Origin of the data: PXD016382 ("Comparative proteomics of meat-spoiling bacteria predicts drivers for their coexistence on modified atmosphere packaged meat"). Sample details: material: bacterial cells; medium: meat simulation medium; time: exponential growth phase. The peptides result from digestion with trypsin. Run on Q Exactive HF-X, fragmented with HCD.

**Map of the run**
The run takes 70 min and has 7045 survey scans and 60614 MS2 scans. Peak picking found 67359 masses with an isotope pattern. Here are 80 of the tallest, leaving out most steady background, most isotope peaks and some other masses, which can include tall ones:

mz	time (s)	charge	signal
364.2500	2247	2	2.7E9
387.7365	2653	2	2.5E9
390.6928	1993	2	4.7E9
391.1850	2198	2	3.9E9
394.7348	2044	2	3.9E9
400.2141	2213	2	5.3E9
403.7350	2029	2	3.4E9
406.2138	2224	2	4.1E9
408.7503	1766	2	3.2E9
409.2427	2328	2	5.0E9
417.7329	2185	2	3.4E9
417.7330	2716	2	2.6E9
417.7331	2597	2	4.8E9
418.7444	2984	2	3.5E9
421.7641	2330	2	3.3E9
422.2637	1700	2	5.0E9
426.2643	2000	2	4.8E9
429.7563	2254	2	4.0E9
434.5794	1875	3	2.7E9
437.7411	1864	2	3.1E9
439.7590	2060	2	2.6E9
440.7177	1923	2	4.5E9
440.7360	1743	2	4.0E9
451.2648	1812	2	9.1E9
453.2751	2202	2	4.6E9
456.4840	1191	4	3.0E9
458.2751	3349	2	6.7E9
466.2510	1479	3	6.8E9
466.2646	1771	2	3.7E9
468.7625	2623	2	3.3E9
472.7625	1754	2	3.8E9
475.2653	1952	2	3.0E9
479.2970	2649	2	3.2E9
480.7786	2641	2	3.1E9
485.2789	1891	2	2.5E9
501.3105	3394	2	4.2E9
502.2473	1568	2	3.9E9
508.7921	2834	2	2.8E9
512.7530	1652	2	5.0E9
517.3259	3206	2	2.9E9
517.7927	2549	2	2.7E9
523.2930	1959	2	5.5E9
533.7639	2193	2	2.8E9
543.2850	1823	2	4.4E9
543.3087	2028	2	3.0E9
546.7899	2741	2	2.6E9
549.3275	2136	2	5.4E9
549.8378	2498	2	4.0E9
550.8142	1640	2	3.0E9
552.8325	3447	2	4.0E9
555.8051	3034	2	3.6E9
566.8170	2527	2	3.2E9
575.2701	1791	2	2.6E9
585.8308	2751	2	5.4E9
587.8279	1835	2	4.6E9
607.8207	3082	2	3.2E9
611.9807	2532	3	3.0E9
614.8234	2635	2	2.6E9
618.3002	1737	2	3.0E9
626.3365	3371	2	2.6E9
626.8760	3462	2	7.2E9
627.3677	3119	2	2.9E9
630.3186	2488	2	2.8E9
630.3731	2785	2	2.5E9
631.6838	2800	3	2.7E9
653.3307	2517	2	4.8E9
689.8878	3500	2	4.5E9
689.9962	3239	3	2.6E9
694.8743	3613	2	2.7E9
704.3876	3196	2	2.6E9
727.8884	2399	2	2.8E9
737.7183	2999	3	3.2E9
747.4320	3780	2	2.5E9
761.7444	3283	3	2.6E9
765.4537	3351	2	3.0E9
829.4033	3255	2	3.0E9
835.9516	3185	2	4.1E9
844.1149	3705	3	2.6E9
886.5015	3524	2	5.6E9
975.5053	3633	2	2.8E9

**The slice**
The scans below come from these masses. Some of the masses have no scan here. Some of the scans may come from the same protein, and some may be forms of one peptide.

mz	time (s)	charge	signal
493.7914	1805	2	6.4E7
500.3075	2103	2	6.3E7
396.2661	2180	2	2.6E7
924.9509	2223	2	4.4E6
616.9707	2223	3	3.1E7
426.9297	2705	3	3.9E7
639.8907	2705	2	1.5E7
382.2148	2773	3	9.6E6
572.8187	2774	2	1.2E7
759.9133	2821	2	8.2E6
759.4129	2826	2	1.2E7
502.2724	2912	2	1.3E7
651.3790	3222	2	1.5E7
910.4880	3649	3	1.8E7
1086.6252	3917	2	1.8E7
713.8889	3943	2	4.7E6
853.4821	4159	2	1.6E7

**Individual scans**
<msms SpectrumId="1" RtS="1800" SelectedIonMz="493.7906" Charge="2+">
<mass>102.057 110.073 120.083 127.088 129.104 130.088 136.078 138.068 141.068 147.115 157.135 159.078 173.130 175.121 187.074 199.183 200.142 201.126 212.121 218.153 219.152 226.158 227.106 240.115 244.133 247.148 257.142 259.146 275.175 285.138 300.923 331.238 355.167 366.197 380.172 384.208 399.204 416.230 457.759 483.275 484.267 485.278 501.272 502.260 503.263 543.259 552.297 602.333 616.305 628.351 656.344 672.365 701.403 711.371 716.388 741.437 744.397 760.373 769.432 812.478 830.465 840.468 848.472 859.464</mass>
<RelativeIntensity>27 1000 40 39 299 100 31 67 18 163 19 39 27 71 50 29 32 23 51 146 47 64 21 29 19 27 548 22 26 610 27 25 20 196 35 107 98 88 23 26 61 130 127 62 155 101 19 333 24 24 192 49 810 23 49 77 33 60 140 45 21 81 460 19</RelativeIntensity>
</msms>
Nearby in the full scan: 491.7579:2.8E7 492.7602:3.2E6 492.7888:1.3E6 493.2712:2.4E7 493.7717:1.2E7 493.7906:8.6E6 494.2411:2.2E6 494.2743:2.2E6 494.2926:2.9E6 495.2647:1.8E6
Proposed sequence: RGAEELIAK
Estimated probability: 0.99
Lower-ranked matches: none
Protein: Pseudouridine synthase (C122C_0582, A0A9Q3XTK7)
Matched peaks: y1 +K at 147.115, y2 +A at 218.153, y3 +I at 331.238, y8 at 830.465, b5 at 543.259, b6 +L at 656.344, b7 +I at 769.432, b8 +A at 840.468, y1-H2O at 129.104, y1-NH3 at 130.088, y2-H2O at 200.142, y2-NH3 at 201.126, a6 at 628.351, a7 at 741.437, a8 at 812.478, precursor-NH3++ at 485.278, immonium E at 102.057
Probable co-eluting peptide: HFVVSPGSR (2+, m/z 493.27): y1 at 175.121, b2 at 285.138, b3 at 384.208, y4 at 416.230, b4 at 483.275, y5 at 503.263, y6 at 602.333, y7 at 701.403, y8 at 848.472

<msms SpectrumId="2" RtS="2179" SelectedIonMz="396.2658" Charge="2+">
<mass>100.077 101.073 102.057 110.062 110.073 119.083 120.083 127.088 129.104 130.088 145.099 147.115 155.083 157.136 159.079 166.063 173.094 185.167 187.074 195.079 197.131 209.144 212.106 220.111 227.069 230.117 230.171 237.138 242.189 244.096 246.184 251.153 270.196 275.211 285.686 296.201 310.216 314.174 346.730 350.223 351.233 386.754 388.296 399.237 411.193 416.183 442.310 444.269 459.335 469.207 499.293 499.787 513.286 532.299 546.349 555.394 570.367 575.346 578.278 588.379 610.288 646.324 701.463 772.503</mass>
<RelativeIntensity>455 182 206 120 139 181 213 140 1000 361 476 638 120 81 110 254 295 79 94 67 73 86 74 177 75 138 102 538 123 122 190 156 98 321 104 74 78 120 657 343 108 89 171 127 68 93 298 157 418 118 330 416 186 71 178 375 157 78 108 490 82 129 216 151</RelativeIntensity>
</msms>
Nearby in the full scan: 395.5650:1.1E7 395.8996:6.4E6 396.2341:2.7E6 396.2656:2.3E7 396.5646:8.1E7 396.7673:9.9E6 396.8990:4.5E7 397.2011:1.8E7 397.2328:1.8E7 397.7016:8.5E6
Proposed sequence: VHLPVVK
Estimated probability: 0.99
Lower-ranked matches: none
Protein: Pseudouridine synthase (C122C_0582, A0A9Q3XTK7)
Matched peaks: y1 +K at 147.115, y2 +V at 246.184, y4 +PV at 442.310, y5 +L at 555.394, y6++ +H at 346.730, b2 +VH at 237.138, b3 +L at 350.223, b5 +PV at 546.349, y1-H2O at 129.104, y1-NH3 at 130.088, a2 at 209.144, int PVV at 296.201, int LPV at 310.216, immonium H at 110.073
Probable co-eluting peptide: ATQDALEALKK (3+, m/z 396.57): b2 at 173.094, y2 at 275.211, y3 at 388.296, b4 at 416.183, y4 at 459.335, y5 at 588.379, y6 at 701.463, y7 at 772.503

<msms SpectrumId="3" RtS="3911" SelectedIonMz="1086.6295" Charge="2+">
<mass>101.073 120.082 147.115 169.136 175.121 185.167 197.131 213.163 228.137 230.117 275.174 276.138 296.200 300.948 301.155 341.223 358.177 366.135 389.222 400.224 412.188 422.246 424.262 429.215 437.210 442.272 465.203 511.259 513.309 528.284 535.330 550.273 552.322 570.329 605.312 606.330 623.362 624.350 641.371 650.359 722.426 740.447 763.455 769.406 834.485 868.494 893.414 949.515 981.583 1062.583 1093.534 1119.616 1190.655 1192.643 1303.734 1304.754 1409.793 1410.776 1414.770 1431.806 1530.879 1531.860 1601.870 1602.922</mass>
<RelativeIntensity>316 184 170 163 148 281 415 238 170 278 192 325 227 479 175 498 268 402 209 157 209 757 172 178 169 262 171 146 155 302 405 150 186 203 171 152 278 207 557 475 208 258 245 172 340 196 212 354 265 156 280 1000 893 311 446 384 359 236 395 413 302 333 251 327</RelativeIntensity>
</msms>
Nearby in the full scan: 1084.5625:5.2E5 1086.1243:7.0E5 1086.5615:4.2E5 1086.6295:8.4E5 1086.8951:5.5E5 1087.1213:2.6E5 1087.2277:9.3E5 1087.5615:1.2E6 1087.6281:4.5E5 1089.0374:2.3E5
Proposed sequence: LVQTQAVQLAGLDALDIFQK at M+1
Estimated probability: 0.99
Lower-ranked matches: none
Protein: Uncharacterized protein (C122C_1845, A0A9Q3SYF6)
Matched peaks: y1 +K at 147.115, y2 +Q at 275.174, y3 +F at 422.246, y4 +I at 535.330, y5 +D at 650.359, y6 +L at 763.455, y7 +A at 834.485, y8 +D at 949.515, y9 +L at 1062.583, y10 +G at 1119.616, y11 +A at 1190.655, y12 +L at 1303.734, y13 +Q at 1431.806, y14 +V at 1530.879, b2 +LV at 213.163, b3 +Q at 341.223, b4 +T at 442.272, b5 +Q at 570.329, b6 +A at 641.371, b7 +V at 740.447, b8 +Q at 868.494, b9 +L at 981.583, y13-NH3 at 1414.770, b4-H2O at 424.262, b5-H2O at 552.322, b6-H2O at 623.362, b6-NH3 at 624.350, b7-H2O at 722.426, a2 at 185.167, int VQ at 228.137, int QT at 230.117, int FQ at 276.138, int TQA at 301.155, int QTQ at 358.177, int IFQ at 389.222, int TQAV at 400.224, int QTQA at 429.215, immonium Q at 101.073, immonium F at 120.082

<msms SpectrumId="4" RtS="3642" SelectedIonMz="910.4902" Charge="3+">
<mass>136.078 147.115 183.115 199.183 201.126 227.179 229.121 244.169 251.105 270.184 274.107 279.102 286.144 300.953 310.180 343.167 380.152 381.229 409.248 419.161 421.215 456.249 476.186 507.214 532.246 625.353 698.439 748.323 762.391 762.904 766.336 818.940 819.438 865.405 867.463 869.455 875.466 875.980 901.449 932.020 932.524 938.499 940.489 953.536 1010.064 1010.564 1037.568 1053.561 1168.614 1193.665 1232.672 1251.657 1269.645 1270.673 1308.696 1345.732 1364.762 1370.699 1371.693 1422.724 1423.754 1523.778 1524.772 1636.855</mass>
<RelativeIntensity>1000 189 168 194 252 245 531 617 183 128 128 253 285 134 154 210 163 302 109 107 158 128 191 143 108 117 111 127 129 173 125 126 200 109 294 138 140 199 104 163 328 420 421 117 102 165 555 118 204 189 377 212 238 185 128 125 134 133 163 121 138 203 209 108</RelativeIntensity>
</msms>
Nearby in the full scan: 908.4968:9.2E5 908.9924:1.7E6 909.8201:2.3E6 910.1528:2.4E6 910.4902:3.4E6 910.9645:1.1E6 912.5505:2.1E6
Proposed sequence: LDYDTTGVLLLTNDGVVANQLMHPK at M+2
Estimated probability: 0.99
Lower-ranked matches: none
Protein: Pseudouridine synthase (C122C_0582, A0A9Q3XTK7)
Matched peaks: y1 +K at 147.115, y2 +P at 244.169, y3 +H at 381.229, y5 +LM at 625.353, y7 +NQ at 867.463, y8 +A at 938.499, y9 +V at 1037.568, y11 +GV at 1193.665, y12 +D at 1308.696, y13 +N at 1422.724, y14 +T at 1523.778, y14++ at 762.391, y15 +L at 1636.855, y15++ at 818.940, y16++ +L at 875.466, y17++ +L at 932.020, y19++ +GV at 1010.064, y22++ +DTT at 1168.614, b2 +LD at 229.121, b4 +YD at 507.214, b7 +TTG at 766.336, b8 +V at 865.405, b7-H2O at 748.323, a2 at 201.126, int LL-CO at 199.183, int LL at 227.179, int DY-CO at 251.105, int GVL at 270.184, int DY at 279.102, int YDT at 380.152, immonium Y at 136.078, y15++ iso1 at 819.438, y17++ iso1 at 932.524, y19++ iso1 at 1010.564, y14 iso1 at 1524.772

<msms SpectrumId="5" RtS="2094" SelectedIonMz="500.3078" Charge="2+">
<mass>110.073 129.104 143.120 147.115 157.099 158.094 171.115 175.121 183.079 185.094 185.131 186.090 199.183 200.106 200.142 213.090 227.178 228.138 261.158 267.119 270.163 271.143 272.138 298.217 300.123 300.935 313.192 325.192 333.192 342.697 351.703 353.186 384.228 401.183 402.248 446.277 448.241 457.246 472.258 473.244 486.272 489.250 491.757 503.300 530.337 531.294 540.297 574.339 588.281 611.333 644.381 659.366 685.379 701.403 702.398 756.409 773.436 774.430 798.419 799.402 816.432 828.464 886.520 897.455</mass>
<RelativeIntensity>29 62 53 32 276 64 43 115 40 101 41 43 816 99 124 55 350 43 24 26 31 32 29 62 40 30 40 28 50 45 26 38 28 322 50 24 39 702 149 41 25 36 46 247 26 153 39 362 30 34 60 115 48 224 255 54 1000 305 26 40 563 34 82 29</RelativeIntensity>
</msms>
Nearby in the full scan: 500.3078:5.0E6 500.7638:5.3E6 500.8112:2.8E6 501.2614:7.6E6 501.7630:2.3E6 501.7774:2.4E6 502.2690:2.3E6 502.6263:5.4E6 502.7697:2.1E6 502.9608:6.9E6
Proposed sequence: IIAQAGLASR
Estimated probability: 0.99
Lower-ranked matches: none
Protein: Pseudouridine synthase (C122C_0582, A0A9Q3XTK7)
Matched peaks: y1 +R at 175.121, y3 +AS at 333.192, y4 +L at 446.277, y5 +G at 503.300, y6 +A at 574.339, y7 +Q at 702.398, y7++ at 351.703, y8 +A at 773.436, y9 +I at 886.520, b2 +II at 227.178, b3 +A at 298.217, y1-NH3 at 158.094, y5-NH3 at 486.272, y7-H2O++ at 342.697, y8-NH3 at 756.409, a2 at 199.183, int GL-CO at 143.120, int GL at 171.115, int IA at 185.131, int AQ at 200.106, int AQA at 271.143, int IAQ at 313.192, int IAQA at 384.228

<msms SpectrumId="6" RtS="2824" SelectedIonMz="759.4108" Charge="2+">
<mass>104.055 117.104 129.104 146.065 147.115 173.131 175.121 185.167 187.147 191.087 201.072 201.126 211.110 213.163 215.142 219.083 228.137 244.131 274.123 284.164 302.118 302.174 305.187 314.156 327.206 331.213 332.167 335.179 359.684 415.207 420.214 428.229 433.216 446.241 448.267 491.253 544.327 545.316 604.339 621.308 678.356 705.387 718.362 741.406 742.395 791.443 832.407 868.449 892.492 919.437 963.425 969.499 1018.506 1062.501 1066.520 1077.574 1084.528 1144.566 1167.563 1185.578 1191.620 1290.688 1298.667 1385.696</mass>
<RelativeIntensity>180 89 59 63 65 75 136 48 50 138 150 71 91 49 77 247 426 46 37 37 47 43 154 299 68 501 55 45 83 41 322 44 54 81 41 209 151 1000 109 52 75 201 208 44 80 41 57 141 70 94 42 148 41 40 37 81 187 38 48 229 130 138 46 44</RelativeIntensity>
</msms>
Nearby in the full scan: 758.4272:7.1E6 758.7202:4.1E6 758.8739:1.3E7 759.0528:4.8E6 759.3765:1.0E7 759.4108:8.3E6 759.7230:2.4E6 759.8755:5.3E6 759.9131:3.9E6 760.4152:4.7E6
Proposed sequence: VQVNGQTITELGMK
Estimated probability: 0.99
Lower-ranked matches: none
Protein: Pseudouridine synthase (C122C_0582, A0A9Q3XTK7)
Matched peaks: y1 +K at 147.115, y3 +GM at 335.179, y4 +L at 448.267, y6 +TE at 678.356, y7 +I at 791.443, y8 +T at 892.492, y10 +GQ at 1077.574, y11 +N at 1191.620, y12 +V at 1290.688, b2 +VQ at 228.137, b3 +V at 327.206, y1-H2O at 129.104, b2-NH3 at 211.110, immonium M at 104.055

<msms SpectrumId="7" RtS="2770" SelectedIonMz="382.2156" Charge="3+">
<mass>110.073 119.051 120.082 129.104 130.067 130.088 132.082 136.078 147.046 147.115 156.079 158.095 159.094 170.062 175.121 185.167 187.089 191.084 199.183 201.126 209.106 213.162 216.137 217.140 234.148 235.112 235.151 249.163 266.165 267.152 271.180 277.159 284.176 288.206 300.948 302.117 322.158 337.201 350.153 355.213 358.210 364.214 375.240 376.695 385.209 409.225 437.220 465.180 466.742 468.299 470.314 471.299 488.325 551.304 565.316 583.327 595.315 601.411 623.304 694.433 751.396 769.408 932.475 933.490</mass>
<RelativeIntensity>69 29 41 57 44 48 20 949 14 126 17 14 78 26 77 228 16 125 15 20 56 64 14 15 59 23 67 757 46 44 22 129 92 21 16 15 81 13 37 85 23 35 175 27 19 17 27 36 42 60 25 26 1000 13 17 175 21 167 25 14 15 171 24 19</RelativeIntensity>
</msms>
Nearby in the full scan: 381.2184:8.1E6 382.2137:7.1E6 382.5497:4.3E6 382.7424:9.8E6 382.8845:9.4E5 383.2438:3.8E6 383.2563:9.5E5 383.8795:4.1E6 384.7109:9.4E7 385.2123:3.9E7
Proposed sequence: VLYWDIAHK
Estimated probability: 0.99
Lower-ranked matches: none
Protein: Uncharacterized protein (C122C_1845, A0A9Q3SYF6)
Matched peaks: y1 +K at 147.115, y2 +H at 284.176, y3 +A at 355.213, y4 +I at 468.299, y5 +D at 583.327, y6 +W at 769.408, y6++ at 385.209, y7 +Y at 932.475, y7++ at 466.742, b2 +VL at 213.162, y1-H2O at 129.104, y1-NH3 at 130.088, y2-H2O at 266.165, y2-NH3 at 267.152, y3-H2O at 337.201, y5-H2O at 565.316, y6-H2O at 751.396, y6-NH3++ at 376.695, a2 at 185.167, int DIAH at 437.220, int YWD at 465.180, immonium H at 110.073, immonium Y at 136.078, immonium W at 159.094

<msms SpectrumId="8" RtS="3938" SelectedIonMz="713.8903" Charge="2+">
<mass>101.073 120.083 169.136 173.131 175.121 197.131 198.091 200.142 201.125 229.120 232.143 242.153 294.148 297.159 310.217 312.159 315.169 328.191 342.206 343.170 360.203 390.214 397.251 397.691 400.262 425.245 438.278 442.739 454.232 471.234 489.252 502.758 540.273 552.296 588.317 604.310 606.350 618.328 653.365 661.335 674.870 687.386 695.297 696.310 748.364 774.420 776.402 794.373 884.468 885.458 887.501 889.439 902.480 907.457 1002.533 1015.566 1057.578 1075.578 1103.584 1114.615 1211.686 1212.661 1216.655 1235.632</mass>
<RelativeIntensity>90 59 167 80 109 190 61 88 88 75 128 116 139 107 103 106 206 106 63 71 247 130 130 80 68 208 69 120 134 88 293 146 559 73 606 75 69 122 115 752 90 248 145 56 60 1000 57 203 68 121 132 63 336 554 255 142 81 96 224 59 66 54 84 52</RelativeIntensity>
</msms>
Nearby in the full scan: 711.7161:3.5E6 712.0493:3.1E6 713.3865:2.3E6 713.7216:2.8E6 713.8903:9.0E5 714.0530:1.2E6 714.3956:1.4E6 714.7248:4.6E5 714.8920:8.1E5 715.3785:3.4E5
Proposed sequence: [Gln->pyro-Glu]-QTVIDLLGDVSQR
Estimated probability: 0.99
Lower-ranked matches: none
Protein: Pseudouridine synthase (C122C_0582, A0A9Q3XTK7)
Matched peaks: y1 +R at 175.121, y3 +SQ at 390.214, y5 +DV at 604.310, y6 +G at 661.335, y7 +L at 774.420, y8 +L at 887.501, y9 +D at 1002.533, b3 +[Gln->pyro-Glu]-QTV at 312.159, b4 +I at 425.245, b5 +D at 540.273, b6 +L at 653.365, b3-H2O at 294.148, b12-NH3 at 1235.632, a4 at 397.251, int VSQ-H2O at 297.159, int VSQ at 315.169, int VID at 328.191, int IDL at 342.206, immonium Q at 101.073

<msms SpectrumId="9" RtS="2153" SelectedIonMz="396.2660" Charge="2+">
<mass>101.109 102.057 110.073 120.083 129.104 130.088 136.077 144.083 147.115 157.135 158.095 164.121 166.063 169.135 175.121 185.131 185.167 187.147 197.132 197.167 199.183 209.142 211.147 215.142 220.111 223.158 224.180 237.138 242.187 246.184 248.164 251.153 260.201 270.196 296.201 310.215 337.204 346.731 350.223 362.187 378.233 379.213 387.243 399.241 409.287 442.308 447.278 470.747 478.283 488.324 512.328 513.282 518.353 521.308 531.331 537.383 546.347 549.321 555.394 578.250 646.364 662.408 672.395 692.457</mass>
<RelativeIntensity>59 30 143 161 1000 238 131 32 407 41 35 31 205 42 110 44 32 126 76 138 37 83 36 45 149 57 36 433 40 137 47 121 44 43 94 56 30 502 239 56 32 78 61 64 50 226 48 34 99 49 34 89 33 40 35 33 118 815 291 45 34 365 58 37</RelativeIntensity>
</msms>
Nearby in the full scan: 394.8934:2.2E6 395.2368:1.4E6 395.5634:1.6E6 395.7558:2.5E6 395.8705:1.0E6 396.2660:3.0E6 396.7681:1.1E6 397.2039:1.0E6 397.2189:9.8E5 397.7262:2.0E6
Same precursor as scan 2 and at about the same time. Recurring here: that scan's b2, b3, b5, y1, y2, y4, y5 and y6++.
Proposed sequence: VHLPVVK
Estimated probability: 0.99
Lower-ranked matches: none
Protein: Pseudouridine synthase (C122C_0582, A0A9Q3XTK7)
Matched peaks: y1 +K at 147.115, y2 +V at 246.184, y4 +PV at 442.308, y5 +L at 555.394, y6 +H at 692.457, y6++ at 346.731, b2 +VH at 237.138, b3 +L at 350.223, b4 +P at 447.278, b5 +V at 546.347, y1-H2O at 129.104, y1-NH3 at 130.088, a2 at 209.142, a5 at 518.353, int PVV at 296.201, int LPV at 310.215, int LPVV at 409.287, immonium K at 101.109, immonium H at 110.073
Probable co-eluting peptide: KIAVFGR (2+, m/z 395.76): y1 at 175.121, y3 at 379.213, y4 at 478.283, y5 at 549.321, y6 at 662.408

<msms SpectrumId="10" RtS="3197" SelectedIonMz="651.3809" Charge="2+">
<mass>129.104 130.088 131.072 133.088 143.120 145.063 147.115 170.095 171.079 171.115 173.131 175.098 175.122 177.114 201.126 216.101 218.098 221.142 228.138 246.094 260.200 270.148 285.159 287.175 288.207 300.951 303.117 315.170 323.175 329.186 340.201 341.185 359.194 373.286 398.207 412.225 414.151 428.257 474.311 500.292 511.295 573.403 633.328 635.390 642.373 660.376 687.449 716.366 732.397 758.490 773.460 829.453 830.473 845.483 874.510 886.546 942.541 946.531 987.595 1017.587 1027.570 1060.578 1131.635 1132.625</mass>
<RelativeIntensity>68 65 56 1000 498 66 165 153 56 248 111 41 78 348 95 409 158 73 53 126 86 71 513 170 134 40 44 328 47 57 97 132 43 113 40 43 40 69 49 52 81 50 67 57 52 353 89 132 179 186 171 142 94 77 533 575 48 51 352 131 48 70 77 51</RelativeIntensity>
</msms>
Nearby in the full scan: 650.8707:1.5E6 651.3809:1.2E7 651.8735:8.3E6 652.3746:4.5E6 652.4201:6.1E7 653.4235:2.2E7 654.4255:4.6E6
Proposed sequence: SGAVITIGEVSLR
Estimated probability: 0.99
Lower-ranked matches: none
Protein: Uncharacterized protein (C122C_1845, A0A9Q3SYF6)
Matched peaks: y1 +R at 175.122, y2 +L at 288.207, y4 +VS at 474.311, y6 +GE at 660.376, y7 +I at 773.460, y8 +T at 874.510, y9 +I at 987.595, b2 +SG at 145.063, b3 +A at 216.101, b4 +V at 315.170, b5 +I at 428.257, b6-H2O at 511.295, a4 at 287.175, precursor-H2O++ at 642.373, int GAV at 228.138
Probable co-eluting peptide: GINMGAANSILIK (2+, m/z 651.37): y1 at 147.115, b2 at 171.115, y2 at 260.200, b3 at 285.159, y3 at 373.286, y5 at 573.403, y6 at 687.449, y7 at 758.490, y9 at 886.546, y10 at 1017.587, y11 at 1131.635

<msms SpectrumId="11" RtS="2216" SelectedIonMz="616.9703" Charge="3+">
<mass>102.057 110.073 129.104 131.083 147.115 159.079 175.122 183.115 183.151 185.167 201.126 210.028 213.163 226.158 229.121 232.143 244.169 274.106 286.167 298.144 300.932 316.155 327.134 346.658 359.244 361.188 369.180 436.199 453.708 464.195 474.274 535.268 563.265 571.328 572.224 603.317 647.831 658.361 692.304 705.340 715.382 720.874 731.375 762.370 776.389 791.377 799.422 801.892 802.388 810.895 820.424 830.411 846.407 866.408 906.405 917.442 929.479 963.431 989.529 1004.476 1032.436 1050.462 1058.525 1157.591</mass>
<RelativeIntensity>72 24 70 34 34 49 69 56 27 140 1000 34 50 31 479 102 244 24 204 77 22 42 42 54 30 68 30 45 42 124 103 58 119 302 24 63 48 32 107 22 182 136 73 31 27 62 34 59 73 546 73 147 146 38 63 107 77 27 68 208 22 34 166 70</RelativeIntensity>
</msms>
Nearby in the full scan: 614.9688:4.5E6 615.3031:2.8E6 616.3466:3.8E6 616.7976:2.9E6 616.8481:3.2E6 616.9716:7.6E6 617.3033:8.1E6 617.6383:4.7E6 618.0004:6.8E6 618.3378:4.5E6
Proposed sequence: VEPNDHVEVDGSPIEGR
Estimated probability: 0.99
Lower-ranked matches: none
Protein: Pseudouridine synthase (C122C_0582, A0A9Q3XTK7)
Matched peaks: y1 +R at 175.122, y2 +G at 232.143, y3 +E at 361.188, y4 +I at 474.274, y5 +P at 571.328, y5++ at 286.167, y6 +S at 658.361, y7 +G at 715.382, y8 +D at 830.411, y9 +V at 929.479, y10 +E at 1058.525, y11 +V at 1157.591, y12++ +H at 647.831, y13++ +D at 705.340, y14++ +N at 762.370, y15++ +P at 810.895, b2 +VE at 229.121, b6 at 692.304, b6++ at 346.658, b7 +V at 791.377, y15-H2O++ at 801.892, y15-NH3++ at 802.388, y16-H2O++ at 866.408, a2 at 201.126, int PND at 327.134, int PNDH at 464.195, int PNDHV at 563.265, immonium E at 102.057, immonium H at 110.073
Probable co-eluting peptide: DLSADQEDAIR (2+, m/z 616.80): b3 at 316.155, y3 at 359.244, y5 at 603.317, y6 at 731.375, y7 at 846.407, y8 at 917.442, y9 at 1004.476

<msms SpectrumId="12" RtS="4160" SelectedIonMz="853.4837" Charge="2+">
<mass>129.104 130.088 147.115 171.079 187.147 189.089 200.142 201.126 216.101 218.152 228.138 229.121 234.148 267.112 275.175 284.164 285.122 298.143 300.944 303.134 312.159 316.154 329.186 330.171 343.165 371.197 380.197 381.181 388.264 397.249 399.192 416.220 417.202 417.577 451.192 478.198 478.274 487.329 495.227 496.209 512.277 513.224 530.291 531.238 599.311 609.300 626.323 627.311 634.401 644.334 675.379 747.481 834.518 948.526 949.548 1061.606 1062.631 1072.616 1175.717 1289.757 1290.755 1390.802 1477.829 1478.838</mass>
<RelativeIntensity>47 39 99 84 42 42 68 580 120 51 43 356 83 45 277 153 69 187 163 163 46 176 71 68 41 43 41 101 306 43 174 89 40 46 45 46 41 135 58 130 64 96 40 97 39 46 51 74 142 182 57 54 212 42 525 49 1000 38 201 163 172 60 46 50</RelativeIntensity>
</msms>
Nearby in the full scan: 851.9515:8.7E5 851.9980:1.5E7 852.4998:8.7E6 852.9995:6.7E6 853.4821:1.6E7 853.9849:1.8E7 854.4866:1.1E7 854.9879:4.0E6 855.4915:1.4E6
Proposed sequence: DLSTNILDSLFVLGAK
Estimated probability: 0.99
Lower-ranked matches: none
Protein: Uncharacterized protein (C122C_1845, A0A9Q3SYF6)
Matched peaks: y1 +K at 147.115, y2 +A at 218.152, y3 +G at 275.175, y4 +L at 388.264, y5 +V at 487.329, y6 +F at 634.401, y7 +L at 747.481, y8 +S at 834.518, y9 +D at 949.548, y10 +L at 1062.631, y11 +I at 1175.717, y12 +N at 1289.757, y13 +T at 1390.802, y14 +S at 1477.829, b2 +DL at 229.121, b3 +S at 316.154, b4 +T at 417.202, b6 +NI at 644.334, y1-H2O at 129.104, y1-NH3 at 130.088, y2-H2O at 200.142, b3-H2O at 298.143, b4-H2O at 399.192, b6-H2O at 626.323, b6-NH3 at 627.311, a2 at 201.126, int ST-H2O at 171.079, int ST at 189.089, int TN at 216.101, int NI at 228.138, int STN-H2O at 285.122, int STN at 303.134, int TNI at 329.186, int LSTN at 416.220, y12 iso1 at 1290.755, y14 iso1 at 1478.838

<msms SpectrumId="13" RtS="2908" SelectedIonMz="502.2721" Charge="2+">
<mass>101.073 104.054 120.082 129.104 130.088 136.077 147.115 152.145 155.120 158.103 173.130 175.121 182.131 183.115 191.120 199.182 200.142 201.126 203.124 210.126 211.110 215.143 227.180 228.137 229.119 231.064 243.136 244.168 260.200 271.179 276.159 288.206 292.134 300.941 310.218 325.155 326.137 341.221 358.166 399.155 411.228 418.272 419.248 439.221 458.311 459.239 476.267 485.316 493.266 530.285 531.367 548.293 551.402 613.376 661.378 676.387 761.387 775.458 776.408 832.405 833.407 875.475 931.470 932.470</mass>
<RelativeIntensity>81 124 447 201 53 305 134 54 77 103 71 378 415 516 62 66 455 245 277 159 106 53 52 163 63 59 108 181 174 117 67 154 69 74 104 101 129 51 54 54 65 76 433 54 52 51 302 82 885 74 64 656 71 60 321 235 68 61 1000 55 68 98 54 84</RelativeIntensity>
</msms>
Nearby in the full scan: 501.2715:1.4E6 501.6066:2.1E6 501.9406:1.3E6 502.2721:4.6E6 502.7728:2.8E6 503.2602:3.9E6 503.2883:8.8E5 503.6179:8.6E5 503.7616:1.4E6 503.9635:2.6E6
Proposed sequence: QVDLEMLR
Estimated probability: 0.99
Lower-ranked matches: none
Protein: Uncharacterized protein (C122C_1845, A0A9Q3SYF6)
Matched peaks: y1 +R at 175.121, y2 +L at 288.206, y3 +M at 419.248, y4 +E at 548.293, y5 +L at 661.378, y6 +D at 776.408, y7 +V at 875.475, b2 +QV at 228.137, y2-NH3 at 271.179, y4-H2O at 530.285, b2-H2O at 210.126, b2-NH3 at 211.110, b3-H2O at 325.155, b3-NH3 at 326.137, b4-NH3 at 439.221, a1 at 101.073, a2 at 200.142, precursor-H2O++ at 493.266, int DL-CO at 201.126, int LE-CO at 215.143, int DL at 229.119, int LE at 243.136, int DLE at 358.166, immonium M at 104.054

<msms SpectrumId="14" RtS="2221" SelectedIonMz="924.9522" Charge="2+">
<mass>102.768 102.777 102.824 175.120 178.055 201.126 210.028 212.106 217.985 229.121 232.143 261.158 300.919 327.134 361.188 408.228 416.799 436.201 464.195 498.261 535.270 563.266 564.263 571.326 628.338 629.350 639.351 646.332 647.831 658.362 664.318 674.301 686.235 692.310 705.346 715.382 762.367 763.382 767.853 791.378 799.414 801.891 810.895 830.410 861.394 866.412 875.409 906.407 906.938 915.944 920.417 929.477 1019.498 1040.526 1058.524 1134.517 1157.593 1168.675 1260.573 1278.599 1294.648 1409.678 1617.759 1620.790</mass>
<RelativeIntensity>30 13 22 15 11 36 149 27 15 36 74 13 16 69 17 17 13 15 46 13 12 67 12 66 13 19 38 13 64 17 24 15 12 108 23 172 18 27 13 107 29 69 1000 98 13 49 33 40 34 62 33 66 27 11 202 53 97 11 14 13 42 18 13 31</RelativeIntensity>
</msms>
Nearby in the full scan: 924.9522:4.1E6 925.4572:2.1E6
Same neutral mass as scan 11, in a different charge state and at about the same time. The peaks in common include scan 11's y8, y9, y10, y11, y12++, y13++, y14++ and y15++.
Proposed sequence: VEPNDHVEVDGSPIEGR
Estimated probability: 0.99
Lower-ranked matches: none
Protein: Pseudouridine synthase (C122C_0582, A0A9Q3XTK7)
Matched peaks: y1 +R at 175.120, y2 +G at 232.143, y3 +E at 361.188, y5 +PI at 571.326, y6 +S at 658.362, y7 +G at 715.382, y8 +D at 830.410, y9 +V at 929.477, y10 +E at 1058.524, y11 +V at 1157.593, y12 +H at 1294.648, y12++ at 647.831, y13 +D at 1409.678, y13++ at 705.346, y14++ +N at 762.367, y15 +P at 1620.790, y15++ at 810.895, y16++ +E at 875.409, b2 +VE at 229.121, b6 at 692.310, b7 +V at 791.378, b8 +E at 920.417, b9 +V at 1019.498, b10 +D at 1134.517, b15 at 1617.759, y15-H2O++ at 801.891, y16-H2O++ at 866.412, b6-H2O at 674.301, b12-H2O at 1260.573, a2 at 201.126, a7 at 763.382, precursor-H2O++ at 915.944, int PN at 212.106, int PND at 327.134, int PNDH at 464.195, int PNDHV at 563.266

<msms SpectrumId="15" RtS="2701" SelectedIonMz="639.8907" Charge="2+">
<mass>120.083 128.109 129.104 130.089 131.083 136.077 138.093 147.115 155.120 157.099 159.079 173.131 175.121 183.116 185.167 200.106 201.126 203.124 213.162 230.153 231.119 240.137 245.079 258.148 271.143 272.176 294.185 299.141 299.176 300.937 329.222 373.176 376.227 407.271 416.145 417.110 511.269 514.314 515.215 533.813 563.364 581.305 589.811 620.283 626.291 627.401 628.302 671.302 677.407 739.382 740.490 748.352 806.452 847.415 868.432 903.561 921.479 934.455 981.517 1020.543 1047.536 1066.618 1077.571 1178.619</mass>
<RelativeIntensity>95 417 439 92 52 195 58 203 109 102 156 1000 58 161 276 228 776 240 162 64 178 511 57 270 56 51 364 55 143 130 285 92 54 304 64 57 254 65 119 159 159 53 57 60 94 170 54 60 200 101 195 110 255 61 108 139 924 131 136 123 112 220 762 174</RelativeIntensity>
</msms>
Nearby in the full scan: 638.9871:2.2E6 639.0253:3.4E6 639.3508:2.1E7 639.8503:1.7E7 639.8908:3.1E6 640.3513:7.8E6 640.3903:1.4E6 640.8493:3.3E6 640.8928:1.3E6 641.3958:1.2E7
Proposed sequence: LVYYLLNKPR
Estimated probability: 0.90
Lower-ranked matches: none
Protein: Pseudouridine synthase (C122C_0582, A0A9Q3XTK7)
Matched peaks: y1 +R at 175.121, y2 +P at 272.176, y4 +NK at 514.314, y5 +L at 627.401, y6 +L at 740.490, y7 +Y at 903.561, y8 +Y at 1066.618, y8++ at 533.813, b2 +LV at 213.162, b3 +Y at 376.227, a2 at 185.167, immonium Y at 136.077
Probable co-eluting peptide: VTGVDENGVIFK (2+, m/z 639.35): y1 at 147.115, b2 at 201.126, b3 at 258.148, y2 at 294.185, y3 at 407.271, y5 at 563.364, y6 at 677.407, y7 at 806.452, y8 at 921.479, y9 at 1020.543, y10 at 1077.571, y11 at 1178.619

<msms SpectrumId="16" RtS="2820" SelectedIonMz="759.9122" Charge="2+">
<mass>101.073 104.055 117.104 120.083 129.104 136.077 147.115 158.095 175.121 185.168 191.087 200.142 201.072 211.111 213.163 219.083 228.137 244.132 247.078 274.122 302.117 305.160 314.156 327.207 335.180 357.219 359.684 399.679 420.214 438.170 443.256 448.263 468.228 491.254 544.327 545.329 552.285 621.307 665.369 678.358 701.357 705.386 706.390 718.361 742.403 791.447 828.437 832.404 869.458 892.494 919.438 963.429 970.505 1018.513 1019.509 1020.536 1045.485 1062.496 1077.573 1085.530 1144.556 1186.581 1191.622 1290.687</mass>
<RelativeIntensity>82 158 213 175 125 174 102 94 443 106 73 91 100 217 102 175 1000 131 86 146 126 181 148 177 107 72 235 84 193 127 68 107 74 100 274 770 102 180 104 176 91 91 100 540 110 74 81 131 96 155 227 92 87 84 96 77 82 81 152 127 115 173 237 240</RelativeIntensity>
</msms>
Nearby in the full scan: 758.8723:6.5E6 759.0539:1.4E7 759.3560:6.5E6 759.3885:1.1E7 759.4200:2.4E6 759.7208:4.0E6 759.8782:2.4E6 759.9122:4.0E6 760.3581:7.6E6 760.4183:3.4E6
Proposed sequence: VQVNGQTITELGMK at M+1
Estimated probability: 0.99
Lower-ranked matches: none
Protein: Pseudouridine synthase (C122C_0582, A0A9Q3XTK7)
Matched peaks: y1 +K at 147.115, y3 +GM at 335.180, y4 +L at 448.263, y6 +TE at 678.358, y7 +I at 791.447, y8 +T at 892.494, y10 +GQ at 1077.573, y11 +N at 1191.622, y12 +V at 1290.687, b2 +VQ at 228.137, b3 +V at 327.207, y1-H2O at 129.104, b2-NH3 at 211.111, a2 at 200.142, immonium Q at 101.073, immonium M at 104.055

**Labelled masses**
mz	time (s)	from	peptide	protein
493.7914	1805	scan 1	RGAEELIAK	Pseudouridine synthase (A0A9Q3XTK7)
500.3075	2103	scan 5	IIAQAGLASR	Pseudouridine synthase (A0A9Q3XTK7)
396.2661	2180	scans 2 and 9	VHLPVVK	Pseudouridine synthase (A0A9Q3XTK7)
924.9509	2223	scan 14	VEPNDHVEVDGSPIEGR	Pseudouridine synthase (A0A9Q3XTK7)
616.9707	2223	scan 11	VEPNDHVEVDGSPIEGR	Pseudouridine synthase (A0A9Q3XTK7)
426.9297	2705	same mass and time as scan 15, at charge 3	LVYYLLNKPR	Pseudouridine synthase (A0A9Q3XTK7)
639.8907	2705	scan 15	LVYYLLNKPR	Pseudouridine synthase (A0A9Q3XTK7)
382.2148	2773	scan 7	VLYWDIAHK	Uncharacterized protein (A0A9Q3SYF6)
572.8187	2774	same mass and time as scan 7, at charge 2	VLYWDIAHK	Uncharacterized protein (A0A9Q3SYF6)
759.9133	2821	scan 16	VQVNGQTITELGMK at M+1	Pseudouridine synthase (A0A9Q3XTK7)
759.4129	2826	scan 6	VQVNGQTITELGMK	Pseudouridine synthase (A0A9Q3XTK7)
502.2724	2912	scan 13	QVDLEMLR	Uncharacterized protein (A0A9Q3SYF6)
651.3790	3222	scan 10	SGAVITIGEVSLR	Uncharacterized protein (A0A9Q3SYF6)
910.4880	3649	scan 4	LDYDTTGVLLLTNDGVVANQLMHPK at M+2	Pseudouridine synthase (A0A9Q3XTK7)
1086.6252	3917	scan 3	LVQTQAVQLAGLDALDIFQK at M+1	Uncharacterized protein (A0A9Q3SYF6)
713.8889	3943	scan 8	[Gln->pyro-Glu]-QTVIDLLGDVSQR	Pseudouridine synthase (A0A9Q3XTK7)
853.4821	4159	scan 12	DLSTNILDSLFVLGAK	Uncharacterized protein (A0A9Q3SYF6)

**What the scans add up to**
- Scans 1, 2, 4, 5, 6, 8, 9, 11, 14, 15 and 16: 8 peptides of Pseudouridine synthase (C122C_0582, A0A9Q3XTK7). These scans cover residues 11-29, 32-62, 65-74, 87-99, 106-130 and 202-208 of its 249 residues.
- Scans 3, 7, 10, 12 and 13: 5 peptides of Uncharacterized protein (C122C_1845, A0A9Q3SYF6). These scans cover residues 133-141, 153-172, 198-205, 207-222 and 235-247 of its 305 residues.